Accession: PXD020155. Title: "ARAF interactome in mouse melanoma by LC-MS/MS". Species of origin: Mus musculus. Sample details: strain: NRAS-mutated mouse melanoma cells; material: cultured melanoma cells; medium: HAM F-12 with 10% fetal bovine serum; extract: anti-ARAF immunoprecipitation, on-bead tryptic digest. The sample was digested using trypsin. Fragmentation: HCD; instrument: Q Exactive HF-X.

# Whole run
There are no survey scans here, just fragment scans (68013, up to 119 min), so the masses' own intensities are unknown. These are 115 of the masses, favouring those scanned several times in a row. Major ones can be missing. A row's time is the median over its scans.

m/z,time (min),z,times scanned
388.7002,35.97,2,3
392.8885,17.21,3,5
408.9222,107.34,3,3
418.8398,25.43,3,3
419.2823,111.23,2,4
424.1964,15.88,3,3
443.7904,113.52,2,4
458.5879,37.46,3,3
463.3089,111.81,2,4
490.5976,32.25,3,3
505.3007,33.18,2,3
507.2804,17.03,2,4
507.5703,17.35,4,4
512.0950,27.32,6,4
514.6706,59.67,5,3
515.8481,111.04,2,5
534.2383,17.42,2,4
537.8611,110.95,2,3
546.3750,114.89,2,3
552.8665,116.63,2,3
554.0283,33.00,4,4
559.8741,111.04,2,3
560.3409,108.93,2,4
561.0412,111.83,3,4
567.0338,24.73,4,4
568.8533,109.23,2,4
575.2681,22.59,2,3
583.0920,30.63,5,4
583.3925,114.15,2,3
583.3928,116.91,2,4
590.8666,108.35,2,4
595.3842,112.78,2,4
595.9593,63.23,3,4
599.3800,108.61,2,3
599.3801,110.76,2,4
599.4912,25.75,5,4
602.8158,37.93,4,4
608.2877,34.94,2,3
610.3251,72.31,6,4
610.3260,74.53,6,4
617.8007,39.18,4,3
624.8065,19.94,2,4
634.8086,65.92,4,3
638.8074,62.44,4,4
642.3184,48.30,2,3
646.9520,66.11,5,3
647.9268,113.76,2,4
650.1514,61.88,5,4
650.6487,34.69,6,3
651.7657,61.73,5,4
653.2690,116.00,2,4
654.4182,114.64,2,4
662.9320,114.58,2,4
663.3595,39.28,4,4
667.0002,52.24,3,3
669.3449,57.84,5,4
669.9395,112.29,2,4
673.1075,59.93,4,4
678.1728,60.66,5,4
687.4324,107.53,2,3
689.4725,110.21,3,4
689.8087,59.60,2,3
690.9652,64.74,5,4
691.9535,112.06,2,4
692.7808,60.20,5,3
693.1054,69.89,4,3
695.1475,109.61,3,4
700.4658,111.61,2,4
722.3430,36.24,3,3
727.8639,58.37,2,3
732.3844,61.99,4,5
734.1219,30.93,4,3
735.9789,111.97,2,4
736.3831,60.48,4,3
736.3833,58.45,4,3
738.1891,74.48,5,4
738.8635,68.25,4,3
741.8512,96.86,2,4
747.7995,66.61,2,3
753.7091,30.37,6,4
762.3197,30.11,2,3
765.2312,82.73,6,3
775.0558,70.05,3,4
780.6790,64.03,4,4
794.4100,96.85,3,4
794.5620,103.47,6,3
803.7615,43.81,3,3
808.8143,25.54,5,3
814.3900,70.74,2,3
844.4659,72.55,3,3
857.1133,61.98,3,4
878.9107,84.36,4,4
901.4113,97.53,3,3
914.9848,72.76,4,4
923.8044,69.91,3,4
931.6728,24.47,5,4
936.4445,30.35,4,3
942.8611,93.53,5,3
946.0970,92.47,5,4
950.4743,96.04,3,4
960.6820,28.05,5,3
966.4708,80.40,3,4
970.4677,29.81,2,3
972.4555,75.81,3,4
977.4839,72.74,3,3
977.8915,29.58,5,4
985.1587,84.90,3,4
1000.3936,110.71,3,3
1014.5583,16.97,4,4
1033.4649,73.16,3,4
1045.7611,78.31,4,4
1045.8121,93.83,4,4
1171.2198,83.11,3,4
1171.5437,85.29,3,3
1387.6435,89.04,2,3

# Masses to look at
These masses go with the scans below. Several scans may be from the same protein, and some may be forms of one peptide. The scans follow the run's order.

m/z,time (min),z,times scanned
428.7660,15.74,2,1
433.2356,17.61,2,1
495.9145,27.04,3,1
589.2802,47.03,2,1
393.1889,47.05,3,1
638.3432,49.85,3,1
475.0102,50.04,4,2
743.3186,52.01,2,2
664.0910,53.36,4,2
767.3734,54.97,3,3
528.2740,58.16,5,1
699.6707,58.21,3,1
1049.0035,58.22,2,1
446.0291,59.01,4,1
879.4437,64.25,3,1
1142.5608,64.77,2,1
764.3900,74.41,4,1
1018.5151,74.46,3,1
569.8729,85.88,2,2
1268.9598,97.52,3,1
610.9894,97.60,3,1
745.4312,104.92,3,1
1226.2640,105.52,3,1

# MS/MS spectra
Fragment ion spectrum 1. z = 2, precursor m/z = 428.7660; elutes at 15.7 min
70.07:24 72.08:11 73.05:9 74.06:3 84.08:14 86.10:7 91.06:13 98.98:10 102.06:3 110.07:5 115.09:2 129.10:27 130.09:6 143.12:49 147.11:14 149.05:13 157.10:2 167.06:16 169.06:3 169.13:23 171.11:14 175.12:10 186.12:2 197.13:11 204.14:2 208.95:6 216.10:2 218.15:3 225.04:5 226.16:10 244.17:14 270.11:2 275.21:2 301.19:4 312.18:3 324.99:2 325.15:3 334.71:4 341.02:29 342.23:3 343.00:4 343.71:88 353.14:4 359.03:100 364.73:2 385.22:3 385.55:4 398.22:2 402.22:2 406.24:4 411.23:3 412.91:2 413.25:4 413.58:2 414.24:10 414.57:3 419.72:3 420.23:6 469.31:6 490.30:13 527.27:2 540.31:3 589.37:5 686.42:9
Match: AVPVSQKK (95%)
From: E3 ubiquitin-protein ligase MYCBP2 (Mycbp2, Q7TPH6)
Peak assignments:
imm(P)	70.07
imm(V)	72.08
imm(K-NH3)	84.08
y1-H2O	129.10
y1-NH3	130.09
a2	143.12
y1	147.11
b2	171.11
y2	275.21
y6-H2O 2+	334.71
y6 2+	343.71
y4	490.30
y6	686.42

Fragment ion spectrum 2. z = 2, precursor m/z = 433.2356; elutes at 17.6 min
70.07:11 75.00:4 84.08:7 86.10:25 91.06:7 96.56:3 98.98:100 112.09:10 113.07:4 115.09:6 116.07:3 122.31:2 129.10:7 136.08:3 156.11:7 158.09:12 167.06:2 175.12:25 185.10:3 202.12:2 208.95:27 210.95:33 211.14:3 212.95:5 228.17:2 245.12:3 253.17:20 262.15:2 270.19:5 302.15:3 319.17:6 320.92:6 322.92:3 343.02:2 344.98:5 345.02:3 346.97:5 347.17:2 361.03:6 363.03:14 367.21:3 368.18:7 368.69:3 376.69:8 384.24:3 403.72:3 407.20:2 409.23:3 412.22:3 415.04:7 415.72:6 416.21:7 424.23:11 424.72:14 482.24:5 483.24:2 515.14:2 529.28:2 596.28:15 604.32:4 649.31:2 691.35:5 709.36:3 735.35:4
Match: LRNYGSR (99%)
From: E3 ubiquitin-protein ligase MYCBP2 (Mycbp2, Q7TPH6)
Peak assignments:
imm(L/I)	86.10
imm(R-NH3)	112.09
imm(Y)	136.08
y1-NH3	158.09
y1	175.12
y2-NH3	245.12
b2-NH3	253.17
y2	262.15
b2	270.19
y3-NH3	302.15
y3	319.17
b3-NH3	367.21
y6-NH3 2+	368.18
y6 2+	376.69
b3	384.24
parent-H2O 2+	424.23
parent-NH3 2+	424.72
y4	482.24
y5	596.28
b5	604.32
b6	691.35
y6-NH3	735.35

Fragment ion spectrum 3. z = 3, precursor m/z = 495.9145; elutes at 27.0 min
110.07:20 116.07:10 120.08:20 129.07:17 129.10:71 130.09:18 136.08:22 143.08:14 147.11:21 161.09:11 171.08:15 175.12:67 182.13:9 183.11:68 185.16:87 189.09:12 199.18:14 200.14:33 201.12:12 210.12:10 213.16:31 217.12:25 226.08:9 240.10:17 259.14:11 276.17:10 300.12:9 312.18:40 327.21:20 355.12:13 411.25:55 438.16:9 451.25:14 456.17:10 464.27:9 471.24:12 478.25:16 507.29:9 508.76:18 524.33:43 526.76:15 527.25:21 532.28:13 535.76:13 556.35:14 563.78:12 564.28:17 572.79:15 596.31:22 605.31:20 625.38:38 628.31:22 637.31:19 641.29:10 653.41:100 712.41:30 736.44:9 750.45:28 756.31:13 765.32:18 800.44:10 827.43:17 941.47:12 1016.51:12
Match: QVSTENDSTLVHR (99%)
From: E3 ubiquitin-protein ligase MYCBP2 (Mycbp2, Q7TPH6)
Peak assignments:
imm(H)	110.07
y1	175.12
a2	200.14
b2-H2O	210.12
y2	312.18
y3	411.25
y8 2+	471.24
y4	524.33
y9-H2O 2+	526.76
b5-H2O	527.25
y9 2+	535.76
y5	625.38
b6-H2O	641.29
y6	712.41
b7-H2O	756.31
y7	827.43
y8	941.47

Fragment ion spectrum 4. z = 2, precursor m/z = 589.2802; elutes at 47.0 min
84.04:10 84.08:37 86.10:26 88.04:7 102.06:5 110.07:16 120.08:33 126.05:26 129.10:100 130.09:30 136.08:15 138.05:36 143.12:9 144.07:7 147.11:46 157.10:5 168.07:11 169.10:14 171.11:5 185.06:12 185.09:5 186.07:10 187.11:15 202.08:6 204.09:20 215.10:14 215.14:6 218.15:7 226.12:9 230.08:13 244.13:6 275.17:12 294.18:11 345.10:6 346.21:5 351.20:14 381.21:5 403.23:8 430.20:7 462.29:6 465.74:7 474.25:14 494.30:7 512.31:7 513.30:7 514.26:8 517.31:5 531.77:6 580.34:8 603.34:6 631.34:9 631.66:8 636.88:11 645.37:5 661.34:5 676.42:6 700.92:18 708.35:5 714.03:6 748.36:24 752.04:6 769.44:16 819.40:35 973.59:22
Match: DDKASFYGFK (99%)
From: E3 ubiquitin-protein ligase MYCBP2 (Mycbp2, Q7TPH6)
Peak assignments:
imm(K-NH3)	84.08
a1	88.04
imm(F)	120.08
y1-H2O	129.10
y1-NH3	130.09
imm(Y)	136.08
y1	147.11
y2	294.18
y3	351.20
b4	430.20
y8-NH3 2+	465.74
y8 2+	474.25
y4	514.26
y9 2+	531.77
y5	661.34
y6	748.36
y7	819.40
Probably co-isolated: VDNDENEHQLSLRTVSLGAGAK (4+), giving b2 215.10, y2 218.15, y3 275.17, y4 346.21, y5 403.23, y7 603.34

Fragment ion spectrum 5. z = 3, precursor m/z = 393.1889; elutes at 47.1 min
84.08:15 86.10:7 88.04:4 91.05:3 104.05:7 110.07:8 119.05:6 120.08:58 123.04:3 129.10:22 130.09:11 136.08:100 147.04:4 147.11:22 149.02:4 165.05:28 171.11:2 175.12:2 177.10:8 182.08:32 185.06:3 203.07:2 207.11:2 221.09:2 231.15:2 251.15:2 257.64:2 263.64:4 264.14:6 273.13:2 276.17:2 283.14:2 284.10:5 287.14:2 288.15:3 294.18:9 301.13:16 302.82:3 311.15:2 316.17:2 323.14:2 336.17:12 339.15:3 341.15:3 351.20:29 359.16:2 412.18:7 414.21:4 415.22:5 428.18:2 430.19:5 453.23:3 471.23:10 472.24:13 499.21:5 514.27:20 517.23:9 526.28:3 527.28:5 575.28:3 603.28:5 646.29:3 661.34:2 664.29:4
Same neutral mass as scan 4, at another charge and at about the same time. Recurring here: scan 4's b4, y1, y2, y3, y4 and y5.
Match: DDKASFYGFK (99%)
From: E3 ubiquitin-protein ligase MYCBP2 (Mycbp2, Q7TPH6)
Peak assignments:
imm(K-NH3)	84.08
a1	88.04
imm(F)	120.08
y1-H2O	129.10
y1-NH3	130.09
imm(Y)	136.08
y1	147.11
a2	203.07
internal YG	221.09
y4 2+	257.64
y2-H2O	276.17
y2	294.18
b3-H2O	341.15
y3	351.20
b3	359.16
b4-H2O	412.18
b4	430.19
b5-H2O	499.21
y4	514.27
b5	517.23
b6-H2O	646.29
y5	661.34
b6	664.29

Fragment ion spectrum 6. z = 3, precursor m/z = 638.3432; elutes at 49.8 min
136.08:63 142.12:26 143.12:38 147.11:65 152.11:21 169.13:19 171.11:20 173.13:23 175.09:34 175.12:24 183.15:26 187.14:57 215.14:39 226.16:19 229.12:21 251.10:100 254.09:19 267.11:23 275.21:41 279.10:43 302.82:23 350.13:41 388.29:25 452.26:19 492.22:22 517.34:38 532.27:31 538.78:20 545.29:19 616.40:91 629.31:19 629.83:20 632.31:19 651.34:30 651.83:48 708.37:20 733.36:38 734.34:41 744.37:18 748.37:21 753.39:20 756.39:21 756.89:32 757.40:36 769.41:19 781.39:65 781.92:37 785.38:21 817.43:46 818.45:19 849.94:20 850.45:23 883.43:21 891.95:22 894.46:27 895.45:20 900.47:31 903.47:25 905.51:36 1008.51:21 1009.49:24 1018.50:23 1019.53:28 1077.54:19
Match: LTSVHENLNSW[+15.9949]VELKK (75%)
From: E3 ubiquitin-protein ligase MYCBP2 (Mycbp2, Q7TPH6), if the peptide is right
Peak assignments:
y1	147.11
a2	187.14
b2	215.14
y2	275.21
y3	388.29
y4	517.34
y5	616.40
y12-NH3 2+	748.37
a7	753.39
y12 2+	756.89
y12 2+ M+1	757.40
b7	781.39
y14 2+	849.94
y15-NH3 2+	891.95
y15 2+	900.47
y7	905.51
b9	1008.51
b10-H2O	1077.54

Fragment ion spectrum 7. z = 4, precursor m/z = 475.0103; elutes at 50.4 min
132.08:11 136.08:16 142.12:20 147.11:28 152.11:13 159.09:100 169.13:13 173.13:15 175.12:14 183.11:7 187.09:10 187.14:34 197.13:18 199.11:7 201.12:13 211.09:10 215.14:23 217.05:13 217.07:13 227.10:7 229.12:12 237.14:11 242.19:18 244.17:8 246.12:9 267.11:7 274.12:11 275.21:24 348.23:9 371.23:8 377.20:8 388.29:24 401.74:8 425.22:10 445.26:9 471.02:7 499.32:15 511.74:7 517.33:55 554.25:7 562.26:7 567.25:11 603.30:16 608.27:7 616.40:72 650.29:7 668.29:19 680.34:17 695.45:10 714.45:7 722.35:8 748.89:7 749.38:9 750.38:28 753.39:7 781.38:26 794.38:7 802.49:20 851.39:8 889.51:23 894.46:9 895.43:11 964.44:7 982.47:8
Match: LTSVHENLNSWVELKK (99%)
From: E3 ubiquitin-protein ligase MYCBP2 (Mycbp2, Q7TPH6)
Peak assignments:
y1	147.11
imm(W)	159.09
a2	187.14
b2-H2O	197.13
internal VE-CO	201.12
b2	215.14
internal VE	229.12
internal VH	237.14
internal LK	242.19
internal SW-CO	246.12
internal SW	274.12
y2	275.21
internal ELK	371.23
y3	388.29
y6 2+	401.74
y7 2+	445.26
y4-H2O	499.32
y4	517.33
y5	616.40
y12 2+	748.89
a7	753.39
b7	781.38
y6	802.49
y7	889.51
b8	894.46

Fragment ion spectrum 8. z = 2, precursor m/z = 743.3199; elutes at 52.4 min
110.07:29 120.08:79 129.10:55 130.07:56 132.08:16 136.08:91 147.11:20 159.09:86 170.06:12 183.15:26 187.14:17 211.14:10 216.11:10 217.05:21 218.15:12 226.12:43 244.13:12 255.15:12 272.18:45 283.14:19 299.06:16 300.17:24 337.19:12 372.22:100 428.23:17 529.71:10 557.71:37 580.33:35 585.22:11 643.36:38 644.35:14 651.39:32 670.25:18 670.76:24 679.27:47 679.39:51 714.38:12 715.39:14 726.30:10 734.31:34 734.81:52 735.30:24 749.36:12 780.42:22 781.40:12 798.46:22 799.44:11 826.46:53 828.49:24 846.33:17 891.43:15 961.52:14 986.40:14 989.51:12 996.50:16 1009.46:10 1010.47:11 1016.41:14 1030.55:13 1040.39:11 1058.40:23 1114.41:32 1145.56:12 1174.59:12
Match: WLQPDSYADPQK + a calcium ion in place of two protons (+37.947 Da) (site open) (40%)
From: E3 ubiquitin-protein ligase MYCBP2 (Mycbp2, Q7TPH6), if the peptide is right
Peak assignments:
y1-H2O	129.10
imm(Y)	136.08
y1	147.11
imm(W)	159.09
a2	272.18
b2	300.17
y3	372.22
b3	428.23
y9 2+	529.71
y10-NH3 2+	585.22
parent-H2O 2+	734.31
parent-NH3 2+	734.81
y9-H2O	1040.39
y9	1058.40
b9	1114.41

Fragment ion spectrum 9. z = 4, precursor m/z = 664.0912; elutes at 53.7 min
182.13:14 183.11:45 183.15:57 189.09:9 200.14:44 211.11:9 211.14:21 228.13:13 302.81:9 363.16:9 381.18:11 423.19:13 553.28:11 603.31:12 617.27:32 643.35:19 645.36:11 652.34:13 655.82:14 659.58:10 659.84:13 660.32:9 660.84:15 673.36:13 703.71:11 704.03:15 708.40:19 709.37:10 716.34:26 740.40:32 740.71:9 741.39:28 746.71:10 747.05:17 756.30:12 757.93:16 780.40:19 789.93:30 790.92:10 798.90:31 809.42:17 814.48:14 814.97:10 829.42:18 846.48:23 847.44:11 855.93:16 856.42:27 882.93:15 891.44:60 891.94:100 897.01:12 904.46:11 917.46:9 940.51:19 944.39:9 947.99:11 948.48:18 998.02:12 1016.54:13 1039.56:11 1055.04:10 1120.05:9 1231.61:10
Match: QVSTENDSTLVHRFPLLVGHM[+15.9949]EK (99%)
From: E3 ubiquitin-protein ligase MYCBP2 (Mycbp2, Q7TPH6)
Peak assignments:
a2	200.14
b2-NH3	211.11
b2	228.13
y3	423.19
y5	617.27
y6-CH4SO	652.34
parent-H2O 4+	659.58
parent-NH3 4+	659.84
y18 3+	703.71
y12-CH4SO 2+	708.40
y6	716.34
y12 2+	740.40
y19 3+	746.71
y13-CH4SO 2+	757.93
y20 3+	780.40
y13 2+	789.93
y21 3+	809.42
y14-CH4SO 2+	814.48
y7	829.42
y14 2+	846.48
b15 2+	856.42
y15 2+	897.01
b16-NH3 2+	904.46
y16 2+	940.51
b9-H2O	944.39
y17 2+	998.02
y9	1039.56
y18 2+	1055.04

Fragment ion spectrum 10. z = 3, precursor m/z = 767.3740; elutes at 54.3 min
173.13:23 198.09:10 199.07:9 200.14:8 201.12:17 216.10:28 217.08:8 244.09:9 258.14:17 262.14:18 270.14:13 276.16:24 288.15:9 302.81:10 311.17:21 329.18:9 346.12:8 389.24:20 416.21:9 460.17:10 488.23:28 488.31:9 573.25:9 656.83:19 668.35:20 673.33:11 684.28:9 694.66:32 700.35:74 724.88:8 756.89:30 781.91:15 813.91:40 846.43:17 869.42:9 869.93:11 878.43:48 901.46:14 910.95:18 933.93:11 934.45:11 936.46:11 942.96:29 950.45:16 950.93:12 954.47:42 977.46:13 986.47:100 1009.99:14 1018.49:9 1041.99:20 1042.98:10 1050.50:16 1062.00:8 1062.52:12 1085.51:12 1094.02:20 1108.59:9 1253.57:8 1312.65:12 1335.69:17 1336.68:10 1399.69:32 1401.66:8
Match: LSQSEENISGM[+15.9949]TSFREVLEK (99%)
From: E3 ubiquitin-protein ligase MYCBP2 (Mycbp2, Q7TPH6)
Peak assignments:
a2	173.13
internal SQ-H2O	198.09
internal SE-H2O	199.07
b2	201.12
internal SQ	216.10
internal SE	217.08
internal EN	244.09
y2-H2O	258.14
y2	276.16
b3-H2O	311.17
b3	329.18
internal SEE	346.12
y3	389.24
b4	416.21
internal SEEN	460.17
y4	488.31
y11 2+	656.83
y12-CH4SO 2+	668.35
y12 2+	700.35
y13 2+	756.89
y14-CH4SO 2+	781.91
y14 2+	813.91
y15-CH4SO 2+	846.43
y15-H2O 2+	869.42
y15 2+	878.43
y16-CH4SO 2+	910.95
y16 2+	942.96
y17-CH4SO 2+	954.47
y17-H2O 2+	977.46
y17 2+	986.47
y18-NH3 2+	1041.99
y18 2+	1050.50
y19-NH3 2+	1085.51
y19 2+	1094.02
y9	1108.59
y11	1312.65
y12-CH4SO	1335.69
y12	1399.69

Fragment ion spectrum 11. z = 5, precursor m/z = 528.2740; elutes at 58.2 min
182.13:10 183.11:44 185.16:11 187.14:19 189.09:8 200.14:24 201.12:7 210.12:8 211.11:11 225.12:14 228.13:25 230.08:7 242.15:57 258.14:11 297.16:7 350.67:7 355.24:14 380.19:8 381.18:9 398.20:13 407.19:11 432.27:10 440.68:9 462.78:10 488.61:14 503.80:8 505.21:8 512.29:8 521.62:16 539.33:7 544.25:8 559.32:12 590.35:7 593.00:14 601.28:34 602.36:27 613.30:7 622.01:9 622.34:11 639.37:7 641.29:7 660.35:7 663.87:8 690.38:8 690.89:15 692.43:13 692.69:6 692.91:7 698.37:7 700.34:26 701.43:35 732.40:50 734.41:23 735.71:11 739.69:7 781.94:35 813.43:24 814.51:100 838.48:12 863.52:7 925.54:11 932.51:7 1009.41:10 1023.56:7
Against scan 9, the neutral mass is about 16.00 Da lighter. The peaks in common include scan 9's b2. Shifted by that mass: that scan's y3 to 407.19, y5 to 601.28, y6 to 700.34, y7 to 813.43, y9 to 1023.56.
Match: QVSTENDSTLVHRFPLLVGHMEK (99%)
From: E3 ubiquitin-protein ligase MYCBP2 (Mycbp2, Q7TPH6)
Peak assignments:
internal ST	189.09
a2	200.14
b2-H2O	210.12
b2-NH3	211.11
b2	228.13
internal ND	230.08
y2-H2O	258.14
b3-H2O	297.16
y6 2+	350.67
b4-H2O	398.20
y3	407.19
y12 3+	488.61
y9 2+	512.29
y13 3+	521.62
y4	544.25
y14 3+	559.32
y15 3+	593.00
y5	601.28
y16 3+	622.01
y16 3+ M+1	622.34
b6-H2O	641.29
y17 3+	660.35
y11 2+	663.87
y18 3+	698.37
y6	700.34
y12 2+	732.40
y13 2+	781.94
y7	813.43
y14 2+	838.48
y16 2+	932.51
y9	1023.56

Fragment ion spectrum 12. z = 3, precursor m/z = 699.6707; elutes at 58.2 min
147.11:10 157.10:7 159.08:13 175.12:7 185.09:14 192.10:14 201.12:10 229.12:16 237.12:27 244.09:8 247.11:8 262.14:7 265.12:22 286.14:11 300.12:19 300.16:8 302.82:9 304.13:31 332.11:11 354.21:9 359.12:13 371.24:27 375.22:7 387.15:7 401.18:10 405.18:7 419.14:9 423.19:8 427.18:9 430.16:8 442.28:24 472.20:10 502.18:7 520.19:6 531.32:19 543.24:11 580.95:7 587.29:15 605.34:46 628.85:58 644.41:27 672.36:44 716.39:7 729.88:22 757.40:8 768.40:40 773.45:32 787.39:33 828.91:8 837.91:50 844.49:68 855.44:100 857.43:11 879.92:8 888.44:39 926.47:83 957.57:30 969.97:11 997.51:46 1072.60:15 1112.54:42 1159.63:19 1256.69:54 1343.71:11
Match: GTYTTDDSPSDIAEIRLDK (99%)
From: E3 ubiquitin-protein ligase MYCBP2 (Mycbp2, Q7TPH6)
Peak assignments:
y1	147.11
internal SP-CO	157.10
b2	159.08
internal SP	185.09
internal DI-CO	201.12
internal DI	229.12
internal TY-CO	237.12
internal TY-H2O	247.11
y2	262.14
internal TY	265.12
internal DSP	300.12
internal DIA	300.16
b3-H2O	304.13
internal TDD	332.11
y3	375.22
internal DSPS	387.15
b4-H2O	405.18
internal TDDS	419.14
b4	423.19
y4	531.32
y11 2+	628.85
y5	644.41
y12 2+	672.36
y13 2+	729.88
y6	773.45
y14 2+	787.39
y15-H2O 2+	828.91
y15 2+	837.91
y7	844.49
y16-NH3 2+	879.92
y16 2+	888.44
y8	957.57
y17 2+	969.97
y9	1072.60
y10	1159.63
y11	1256.69
y12	1343.71

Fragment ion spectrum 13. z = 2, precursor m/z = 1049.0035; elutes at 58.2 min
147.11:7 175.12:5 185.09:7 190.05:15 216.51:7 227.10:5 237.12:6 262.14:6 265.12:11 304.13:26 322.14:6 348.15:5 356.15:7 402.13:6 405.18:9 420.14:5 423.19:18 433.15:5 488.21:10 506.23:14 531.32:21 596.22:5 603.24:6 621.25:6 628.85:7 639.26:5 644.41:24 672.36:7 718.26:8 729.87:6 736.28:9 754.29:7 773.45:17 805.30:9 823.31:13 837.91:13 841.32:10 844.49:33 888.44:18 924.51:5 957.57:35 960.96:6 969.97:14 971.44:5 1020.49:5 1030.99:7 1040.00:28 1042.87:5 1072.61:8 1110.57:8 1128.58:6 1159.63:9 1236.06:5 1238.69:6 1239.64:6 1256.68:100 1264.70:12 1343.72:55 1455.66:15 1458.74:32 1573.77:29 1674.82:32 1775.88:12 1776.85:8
Same neutral mass as scan 12, in a different charge state and at about the same time. Recurring here: scan 12's y11, y11 2+, y12, y12 2+, y13 2+, y15 2+, y16 2+ and y17 2+.
Match: GTYTTDDSPSDIAEIRLDK (99%)
From: E3 ubiquitin-protein ligase MYCBP2 (Mycbp2, Q7TPH6)
Peak assignments:
y1	147.11
internal SP	185.09
internal TY-CO	237.12
y2	262.14
internal TY	265.12
b3-H2O	304.13
b3	322.14
b4-H2O	405.18
b4	423.19
internal TTDD	433.15
b5-H2O	506.23
y4	531.32
b6-H2O	621.25
y11 2+	628.85
b6	639.26
y5	644.41
y12 2+	672.36
y13 2+	729.87
b7-H2O	736.28
b7	754.29
y6	773.45
b8-H2O	823.31
y15 2+	837.91
b8	841.32
y7	844.49
y16 2+	888.44
y8	957.57
y17-H2O 2+	960.96
y17 2+	969.97
y18 2+	1020.49
parent-H2O 2+	1040.00
y9	1072.61
y10	1159.63
y11-NH3	1239.64
y11	1256.68
y12	1343.72
y13	1458.74
y14	1573.77
y15	1674.82
y16	1775.88

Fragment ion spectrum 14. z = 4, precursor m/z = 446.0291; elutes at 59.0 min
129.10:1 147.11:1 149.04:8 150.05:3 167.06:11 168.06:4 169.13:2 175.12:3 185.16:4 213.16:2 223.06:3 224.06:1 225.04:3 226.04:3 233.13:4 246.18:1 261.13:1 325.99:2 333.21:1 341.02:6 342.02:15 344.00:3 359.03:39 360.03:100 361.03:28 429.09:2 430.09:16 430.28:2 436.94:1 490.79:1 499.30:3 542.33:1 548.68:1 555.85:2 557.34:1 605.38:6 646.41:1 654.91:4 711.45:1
Match: M[+15.9949]LVIVVLPVRNSLRR (90%)
From: E3 ubiquitin-protein ligase MYCBP2 (Mycbp2, Q7TPH6)
Peak assignments:
y1	175.12
a2	233.13
b2	261.13
y11 3+	436.94
y8-NH3 2+	490.79
y8 2+	499.30
y9 2+	555.85
y10 2+	605.38
y11-NH3 2+	646.41
y11 2+	654.91
y12 2+	711.45

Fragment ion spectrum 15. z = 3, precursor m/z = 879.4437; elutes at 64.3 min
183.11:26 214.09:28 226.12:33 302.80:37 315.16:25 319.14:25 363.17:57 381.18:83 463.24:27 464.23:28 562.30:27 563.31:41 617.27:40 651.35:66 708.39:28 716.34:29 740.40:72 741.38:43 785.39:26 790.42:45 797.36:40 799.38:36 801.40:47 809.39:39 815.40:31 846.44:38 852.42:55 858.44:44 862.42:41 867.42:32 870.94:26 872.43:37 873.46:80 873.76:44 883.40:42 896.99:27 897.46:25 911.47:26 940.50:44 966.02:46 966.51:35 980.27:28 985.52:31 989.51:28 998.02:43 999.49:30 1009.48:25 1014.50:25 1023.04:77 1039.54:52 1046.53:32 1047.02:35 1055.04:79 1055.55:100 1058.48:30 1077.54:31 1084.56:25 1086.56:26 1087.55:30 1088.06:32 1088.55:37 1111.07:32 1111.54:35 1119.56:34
Relative to scan 9, the neutral mass is about 17.03 Da lighter. Shared peaks include scan 9's y5, y6, y9, y12 2+, y15 2+, y16 2+, y17 2+ and y18 2+.
Match: [-17.0265]-QVSTENDSTLVHRFPLLVGHM[+15.9949]EK (90%)
From: E3 ubiquitin-protein ligase MYCBP2 (Mycbp2, Q7TPH6)
Peak assignments:
a2	183.11
b4-H2O	381.18
y8-NH3 2+	463.24
y5	617.27
y12-CH4SO 2+	708.39
y6	716.34
y12 2+	740.40
b14 2+	799.38
parent-H2O 3+	873.46
parent-NH3 3+	873.76
y15 2+	896.99
y16 2+	940.50
y17-CH4SO 2+	966.02
y17-NH3 2+	989.51
y17 2+	998.02
y18-CH4SO 2+	1023.04
y9	1039.54
y18-NH3 2+	1046.53
y18 2+	1055.04
b10	1058.48
y19-NH3 2+	1111.07
y19 2+	1119.56

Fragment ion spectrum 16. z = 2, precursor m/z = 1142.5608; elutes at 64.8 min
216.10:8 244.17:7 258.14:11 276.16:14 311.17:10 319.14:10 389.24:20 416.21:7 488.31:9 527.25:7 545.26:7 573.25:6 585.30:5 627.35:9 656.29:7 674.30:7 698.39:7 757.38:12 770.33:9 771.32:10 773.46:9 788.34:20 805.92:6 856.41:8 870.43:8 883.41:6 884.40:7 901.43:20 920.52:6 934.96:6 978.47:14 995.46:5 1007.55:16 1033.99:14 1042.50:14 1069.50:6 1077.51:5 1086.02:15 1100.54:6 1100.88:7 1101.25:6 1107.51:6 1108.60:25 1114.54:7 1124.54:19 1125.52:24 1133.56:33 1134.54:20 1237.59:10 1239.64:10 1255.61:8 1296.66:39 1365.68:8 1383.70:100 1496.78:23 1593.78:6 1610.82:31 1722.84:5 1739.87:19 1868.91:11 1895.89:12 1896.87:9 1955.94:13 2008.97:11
Relative to scan 10, this peptide measures about 15.99 Da lighter. Shared peaks include scan 10's b4, y2, y3, y4 and y9. Shifted by that mass, divided by the ion's charge: scan 10's y11 to 1296.66, y12 to 1383.70, y14 2+ to 805.92, y15 2+ to 870.43, y16 2+ to 934.96.
Match: LSQSEENISGMTSFREVLEK (99%)
From: E3 ubiquitin-protein ligase MYCBP2 (Mycbp2, Q7TPH6)
Peak assignments:
internal SQ	216.10
y2-H2O	258.14
y2	276.16
b3-H2O	311.17
y3	389.24
b4	416.21
y4	488.31
b5-H2O	527.25
b5	545.26
b6-H2O	656.29
b6	674.30
b7-H2O	770.33
b7-NH3	771.32
y6	773.46
b7	788.34
y14 2+	805.92
y15 2+	870.43
b8-H2O	883.41
b8-NH3	884.40
b8	901.43
y7	920.52
y16 2+	934.96
y17 2+	978.47
y8	1007.55
y18-NH3 2+	1033.99
y18 2+	1042.50
b19 2+	1069.50
y19-NH3 2+	1077.51
y19 2+	1086.02
y9	1108.60
parent-H2O 2+	1133.56
y10	1239.64
y11	1296.66
y12-H2O	1365.68
y12	1383.70
y13	1496.78
y14	1610.82
y15-NH3	1722.84
y15	1739.87
y16	1868.91
b17	1895.89
y17	1955.94
b18	2008.97

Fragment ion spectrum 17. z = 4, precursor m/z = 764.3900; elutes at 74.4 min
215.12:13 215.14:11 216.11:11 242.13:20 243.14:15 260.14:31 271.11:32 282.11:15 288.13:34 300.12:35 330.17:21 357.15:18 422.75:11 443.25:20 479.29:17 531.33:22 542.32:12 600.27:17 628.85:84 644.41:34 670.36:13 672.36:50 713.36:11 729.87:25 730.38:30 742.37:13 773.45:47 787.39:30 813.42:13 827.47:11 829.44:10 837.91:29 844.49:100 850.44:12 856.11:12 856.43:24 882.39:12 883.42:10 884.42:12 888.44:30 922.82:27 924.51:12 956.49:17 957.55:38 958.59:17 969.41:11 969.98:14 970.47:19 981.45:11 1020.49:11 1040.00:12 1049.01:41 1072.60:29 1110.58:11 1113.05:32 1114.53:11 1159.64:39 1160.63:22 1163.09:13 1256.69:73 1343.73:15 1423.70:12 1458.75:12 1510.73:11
Match: WTSLELVKGTYTTDDSPSDIAEIRLDK with an M+1 precursor (99%)
From: E3 ubiquitin-protein ligase MYCBP2 (Mycbp2, Q7TPH6)
Peak assignments:
internal LE-CO	215.14
internal LE	243.14
a2	260.14
internal DSP-H2O	282.11
b2	288.13
internal DSP	300.12
internal SLE	330.17
b3-H2O	357.15
y7 2+	422.75
internal SLEL	443.25
y8 2+	479.29
y4	531.33
y11 2+	628.85
y5	644.41
y12 2+	672.36
y13 2+	729.87
b6	730.38
y20 3+	742.37
y6	773.45
y14 2+	787.39
y7-NH3	827.47
y15 2+	837.91
y7	844.49
y23 3+	856.11
y16 2+	888.44
y25 3+	922.82
y26 3+	956.49
b8	957.55
y17 2+	969.98
y18 2+	1020.49
y19-H2O 2+	1040.00
y9	1072.60
y20 2+	1113.05
y10	1159.64
y11	1256.69
y12	1343.73
y13	1458.75

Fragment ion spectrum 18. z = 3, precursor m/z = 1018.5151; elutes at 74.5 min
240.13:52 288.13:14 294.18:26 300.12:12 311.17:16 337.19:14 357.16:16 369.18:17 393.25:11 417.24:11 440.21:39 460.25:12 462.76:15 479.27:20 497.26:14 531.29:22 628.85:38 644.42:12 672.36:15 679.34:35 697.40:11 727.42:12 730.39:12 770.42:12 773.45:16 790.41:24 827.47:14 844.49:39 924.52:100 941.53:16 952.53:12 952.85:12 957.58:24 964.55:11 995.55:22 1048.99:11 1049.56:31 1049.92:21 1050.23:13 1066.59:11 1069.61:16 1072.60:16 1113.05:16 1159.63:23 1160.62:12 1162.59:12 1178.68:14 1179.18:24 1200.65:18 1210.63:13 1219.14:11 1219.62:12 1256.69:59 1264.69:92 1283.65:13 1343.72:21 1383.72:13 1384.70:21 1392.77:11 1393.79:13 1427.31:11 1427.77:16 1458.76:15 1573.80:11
Compared with scan 13, the neutral mass is about 956.53 Da heavier. Recurring here: that scan's y8, y9, y10, y11, y11 2+, y12, y12 2+ and y13.
Match: WTSLELVKGTYTTDDSPSDIAEIRLDK (99%)
From: E3 ubiquitin-protein ligase MYCBP2 (Mycbp2, Q7TPH6)
Peak assignments:
b2	288.13
internal DSP	300.12
b3-H2O	357.16
y11 2+	628.85
y5	644.42
y12 2+	672.36
b6	730.39
y6	773.45
y7-NH3	827.47
y7	844.49
y8	957.58
b19 2+	1048.99
y9	1072.60
y20 2+	1113.05
y10	1159.63
y21 2+	1162.59
y22 2+	1219.14
y11	1256.69
y23 2+	1283.65
y12	1343.72
y25 2+	1383.72
y13	1458.76

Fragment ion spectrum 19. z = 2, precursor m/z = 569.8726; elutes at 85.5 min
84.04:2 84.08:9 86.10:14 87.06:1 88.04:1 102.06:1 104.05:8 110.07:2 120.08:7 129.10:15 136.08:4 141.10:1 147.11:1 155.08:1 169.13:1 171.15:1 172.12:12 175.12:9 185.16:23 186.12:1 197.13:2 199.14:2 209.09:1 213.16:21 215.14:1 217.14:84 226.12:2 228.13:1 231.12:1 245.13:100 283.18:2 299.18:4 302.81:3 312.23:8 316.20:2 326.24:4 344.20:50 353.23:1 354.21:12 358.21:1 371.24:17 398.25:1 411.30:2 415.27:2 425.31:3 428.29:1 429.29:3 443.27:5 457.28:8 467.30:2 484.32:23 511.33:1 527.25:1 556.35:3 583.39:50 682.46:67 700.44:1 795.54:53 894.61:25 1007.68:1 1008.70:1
Match: MLVIVVLPVR (99%)
From: E3 ubiquitin-protein ligase MYCBP2 (Mycbp2, Q7TPH6)
Peak assignments:
imm(L/I)	86.10
imm(M)	104.05
internal PV-CO	169.13
internal VV-CO	171.15
y1	175.12
internal LV-CO	185.16
internal PV	197.13
internal VV	199.14
internal LV	213.16
a2	217.14
b2	245.13
internal VIV	312.23
a3	316.20
internal LVI	326.24
b3	344.20
y3-H2O	353.23
y3-NH3	354.21
y3	371.24
internal VIVV	411.30
internal LVIV	425.31
a4	429.29
b4	457.28
y4-NH3	467.30
y4	484.32
b5	556.35
y5	583.39
y6	682.46
y7	795.54
y8	894.61

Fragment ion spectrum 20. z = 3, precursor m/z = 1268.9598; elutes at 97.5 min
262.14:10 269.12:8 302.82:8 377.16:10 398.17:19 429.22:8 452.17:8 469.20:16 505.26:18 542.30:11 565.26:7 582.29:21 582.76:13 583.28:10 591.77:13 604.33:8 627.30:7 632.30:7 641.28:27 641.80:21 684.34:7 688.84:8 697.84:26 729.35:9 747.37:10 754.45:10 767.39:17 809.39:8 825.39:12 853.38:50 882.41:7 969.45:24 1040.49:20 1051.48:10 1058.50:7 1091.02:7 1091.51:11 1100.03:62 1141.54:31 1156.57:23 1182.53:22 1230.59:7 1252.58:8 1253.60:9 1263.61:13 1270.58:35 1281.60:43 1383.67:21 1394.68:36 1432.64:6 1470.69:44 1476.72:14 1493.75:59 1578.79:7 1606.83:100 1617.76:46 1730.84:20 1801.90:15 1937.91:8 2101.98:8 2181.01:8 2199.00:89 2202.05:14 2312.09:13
Match: KYSGSSGWPTMVLVLPGNEALFSLETASDYVKDDK (99%)
From: E3 ubiquitin-protein ligase MYCBP2 (Mycbp2, Q7TPH6)
Peak assignments:
y2	262.14
internal PGN	269.12
y3	377.16
internal PGNE	398.17
internal PTMV	429.22
internal PGNEA	469.20
y4	505.26
internal PTMVL	542.30
internal PGNEAL	582.29
b11-H2O 2+	582.76
b11 2+	591.77
y5	604.33
b12-H2O 2+	632.30
b13-H2O 2+	688.84
b13 2+	697.84
b14 2+	747.37
y6	767.39
y14 2+	809.39
a8	825.39
b8	853.38
y7	882.41
y8	969.45
y9	1040.49
b10	1051.48
y20-H2O 2+	1091.02
y20-NH3 2+	1091.51
y20 2+	1100.03
y10	1141.54
y21 2+	1156.57
b11	1182.53
y11-H2O	1252.58
a12	1253.60
y11	1270.58
b12	1281.60
y12	1383.67
b13	1394.68
y13	1470.69
b14	1493.75
b15	1606.83
y14	1617.76
y15	1730.84
y16	1801.90
y19	2101.98
y20-H2O	2181.01

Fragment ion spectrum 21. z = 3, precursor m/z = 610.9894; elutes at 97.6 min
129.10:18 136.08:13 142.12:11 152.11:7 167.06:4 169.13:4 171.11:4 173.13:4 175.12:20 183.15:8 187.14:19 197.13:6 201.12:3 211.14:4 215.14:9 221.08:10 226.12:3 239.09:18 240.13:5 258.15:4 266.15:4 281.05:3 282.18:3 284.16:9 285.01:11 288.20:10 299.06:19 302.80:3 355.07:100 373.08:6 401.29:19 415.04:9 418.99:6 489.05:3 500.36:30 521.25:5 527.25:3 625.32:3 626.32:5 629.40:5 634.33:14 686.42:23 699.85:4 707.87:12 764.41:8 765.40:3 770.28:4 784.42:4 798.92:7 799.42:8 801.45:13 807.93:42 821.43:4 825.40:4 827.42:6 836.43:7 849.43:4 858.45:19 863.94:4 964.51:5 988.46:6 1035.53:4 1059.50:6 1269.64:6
Match: LTSLFPIAYDGEVLLR plus an aluminium ion in place of three protons (+23.958 Da), site not determined (90%)
From: E3 ubiquitin-protein ligase MYCBP2 (Mycbp2, Q7TPH6)
Peak assignments:
imm(Y)	136.08
y1	175.12
a2	187.14
b2-H2O	197.13
b2	215.14
internal PIA	282.18
b3-H2O	284.16
y2	288.20
y3	401.29
y4	500.36
y9-H2O 2+	521.25
y11-H2O 2+	626.32
y5	629.40
y6	686.42
y12-H2O 2+	699.85
y13 2+	765.40
y7	825.40
y8	988.46
y9	1059.50
y11	1269.64

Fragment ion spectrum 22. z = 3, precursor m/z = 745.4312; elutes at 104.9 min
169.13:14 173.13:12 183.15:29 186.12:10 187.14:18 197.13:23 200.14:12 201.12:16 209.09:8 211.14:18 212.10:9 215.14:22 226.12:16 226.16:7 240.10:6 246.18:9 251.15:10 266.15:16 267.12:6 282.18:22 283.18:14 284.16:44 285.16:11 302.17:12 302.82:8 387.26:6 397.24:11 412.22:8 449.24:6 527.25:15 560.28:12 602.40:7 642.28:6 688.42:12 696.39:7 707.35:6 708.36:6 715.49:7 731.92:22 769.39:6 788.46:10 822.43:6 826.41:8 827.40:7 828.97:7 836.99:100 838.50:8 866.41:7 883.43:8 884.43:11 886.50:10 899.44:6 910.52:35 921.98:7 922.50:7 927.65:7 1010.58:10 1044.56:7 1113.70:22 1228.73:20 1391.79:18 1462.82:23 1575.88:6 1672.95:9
Against scan 21, this peptide measures about 403.33 Da heavier. Recurring here: scan 21's b2. Shifted by that mass: scan 21's y7 to 1228.73 (y11 here), y8 to 1391.79 (y12 here), y9 to 1462.82 (y13 here), y11 to 1672.95 (y15 here).
Match: LTSLFPIAYDGEVLLRSIVK (99%)
From: E3 ubiquitin-protein ligase MYCBP2 (Mycbp2, Q7TPH6)
Peak assignments:
internal SL-CO	173.13
internal PI-CO	183.15
a2	187.14
b2-H2O	197.13
internal SL	201.12
internal PI	211.14
b2	215.14
y2	246.18
internal PIA	282.18
b3-H2O	284.16
b3	302.17
b4-H2O	397.24
internal TSLF	449.24
y5	602.40
y12 2+	696.39
y6	715.49
y13 2+	731.92
y14 2+	788.46
y15 2+	836.99
b16-NH3 2+	886.50
y16 2+	910.52
y8	927.65
y18 2+	1010.58
y10	1113.70
y11	1228.73
y12	1391.79
y13	1462.82
y14	1575.88
y15	1672.95

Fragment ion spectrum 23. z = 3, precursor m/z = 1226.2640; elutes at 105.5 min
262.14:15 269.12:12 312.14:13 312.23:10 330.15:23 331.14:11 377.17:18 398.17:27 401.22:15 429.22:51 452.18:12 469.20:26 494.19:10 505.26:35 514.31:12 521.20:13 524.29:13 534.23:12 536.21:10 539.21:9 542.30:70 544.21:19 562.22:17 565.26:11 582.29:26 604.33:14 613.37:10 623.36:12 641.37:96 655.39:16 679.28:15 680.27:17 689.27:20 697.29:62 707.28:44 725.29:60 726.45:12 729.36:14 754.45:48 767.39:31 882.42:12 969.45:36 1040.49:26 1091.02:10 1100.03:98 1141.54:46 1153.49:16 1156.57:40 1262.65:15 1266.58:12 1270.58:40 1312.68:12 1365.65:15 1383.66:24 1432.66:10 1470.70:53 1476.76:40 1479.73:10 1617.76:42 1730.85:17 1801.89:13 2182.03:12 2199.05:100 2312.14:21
Against scan 20, the neutral mass is about 128.09 Da lighter. The peaks in common include that scan's y11, y12, y13, y14, y15, y16, y20 2+ and y21 2+. Shifted by that mass: scan 20's b8 to 725.29 (b7 here), b12 to 1153.49 (b11 here), b13 to 1266.58 (b12 here), b14 to 1365.65 (b13 here).
Match: YSGSSGWPTMVLVLPGNEALFSLETASDYVKDDK (99%)
From: E3 ubiquitin-protein ligase MYCBP2 (Mycbp2, Q7TPH6)
Peak assignments:
y2	262.14
internal PGN	269.12
internal PTM-H2O	312.14
internal VLV	312.23
internal PTM	330.15
internal SGW	331.14
y3	377.17
internal PGNE	398.17
internal PTMV	429.22
internal PGNEA	469.20
y4	505.26
b6-H2O	521.20
b6	539.21
internal PTMVL	542.30
internal PGNEAL	582.29
y5	604.33
internal PTMVLV	641.37
a7	697.29
b7-H2O	707.28
b7	725.29
y6	767.39
y7	882.42
y8	969.45
y9	1040.49
y20-H2O 2+	1091.02
y20 2+	1100.03
y10	1141.54
b11	1153.49
y21 2+	1156.57
y23 2+	1262.65
b12	1266.58
y11	1270.58
b13	1365.65
y12	1383.66
y13	1470.70
y27 2+	1476.76
y14	1617.76
y15	1730.85
y16	1801.89
y20-NH3	2182.03
y20	2199.05
y21	2312.14

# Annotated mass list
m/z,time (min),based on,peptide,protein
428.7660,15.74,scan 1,AVPVSQKK,Mycbp2
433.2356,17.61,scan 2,LRNYGSR,Mycbp2
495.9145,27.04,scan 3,QVSTENDSTLVHR,Mycbp2
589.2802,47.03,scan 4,DDKASFYGFK,Mycbp2
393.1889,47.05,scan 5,DDKASFYGFK,Mycbp2
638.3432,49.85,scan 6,LTSVHENLNSW[+15.9949]VELKK (uncertain),"Mycbp2, if the peptide is right"
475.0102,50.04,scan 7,LTSVHENLNSWVELKK,Mycbp2
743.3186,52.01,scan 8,WLQPDSYADPQK with a calcium ion in place of two protons (+37.947 Da); the site is not settled (only a guess),"Mycbp2, if the peptide is right"
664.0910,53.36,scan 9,QVSTENDSTLVHRFPLLVGHM[+15.9949]EK,Mycbp2
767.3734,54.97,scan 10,LSQSEENISGM[+15.9949]TSFREVLEK,Mycbp2
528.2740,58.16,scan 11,QVSTENDSTLVHRFPLLVGHMEK,Mycbp2
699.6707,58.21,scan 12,GTYTTDDSPSDIAEIRLDK,Mycbp2
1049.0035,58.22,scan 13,GTYTTDDSPSDIAEIRLDK,Mycbp2
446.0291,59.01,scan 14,M[+15.9949]LVIVVLPVRNSLRR,Mycbp2
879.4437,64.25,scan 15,[-17.0265]-QVSTENDSTLVHRFPLLVGHM[+15.9949]EK,Mycbp2
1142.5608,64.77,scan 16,LSQSEENISGMTSFREVLEK,Mycbp2
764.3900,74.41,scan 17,WTSLELVKGTYTTDDSPSDIAEIRLDK with an M+1 precursor,Mycbp2
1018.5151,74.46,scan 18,WTSLELVKGTYTTDDSPSDIAEIRLDK,Mycbp2
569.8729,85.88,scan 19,MLVIVVLPVR,Mycbp2
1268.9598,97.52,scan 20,KYSGSSGWPTMVLVLPGNEALFSLETASDYVKDDK,Mycbp2
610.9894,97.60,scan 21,"LTSLFPIAYDGEVLLR and an aluminium ion in place of three protons (+23.958 Da), position not fixed by the fragments",Mycbp2
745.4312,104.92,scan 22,LTSLFPIAYDGEVLLRSIVK,Mycbp2
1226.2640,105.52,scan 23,YSGSSGWPTMVLVLPGNEALFSLETASDYVKDDK,Mycbp2

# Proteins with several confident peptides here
- Scans 1, 2, 3, 4, 5, 7, 9, 10, 11, 12, 13, 14, 15, 16, 17, 18, 19, 20, 21, 22 and 23: 15 peptides of E3 ubiquitin-protein ligase MYCBP2 (Mycbp2, Q7TPH6). These scans cover residues 1599-1676, 1790-1816, 1830-1836, 2080-2136 and 2307-2314 of its 4749 residues. Scans 6 and 8 may belong here too.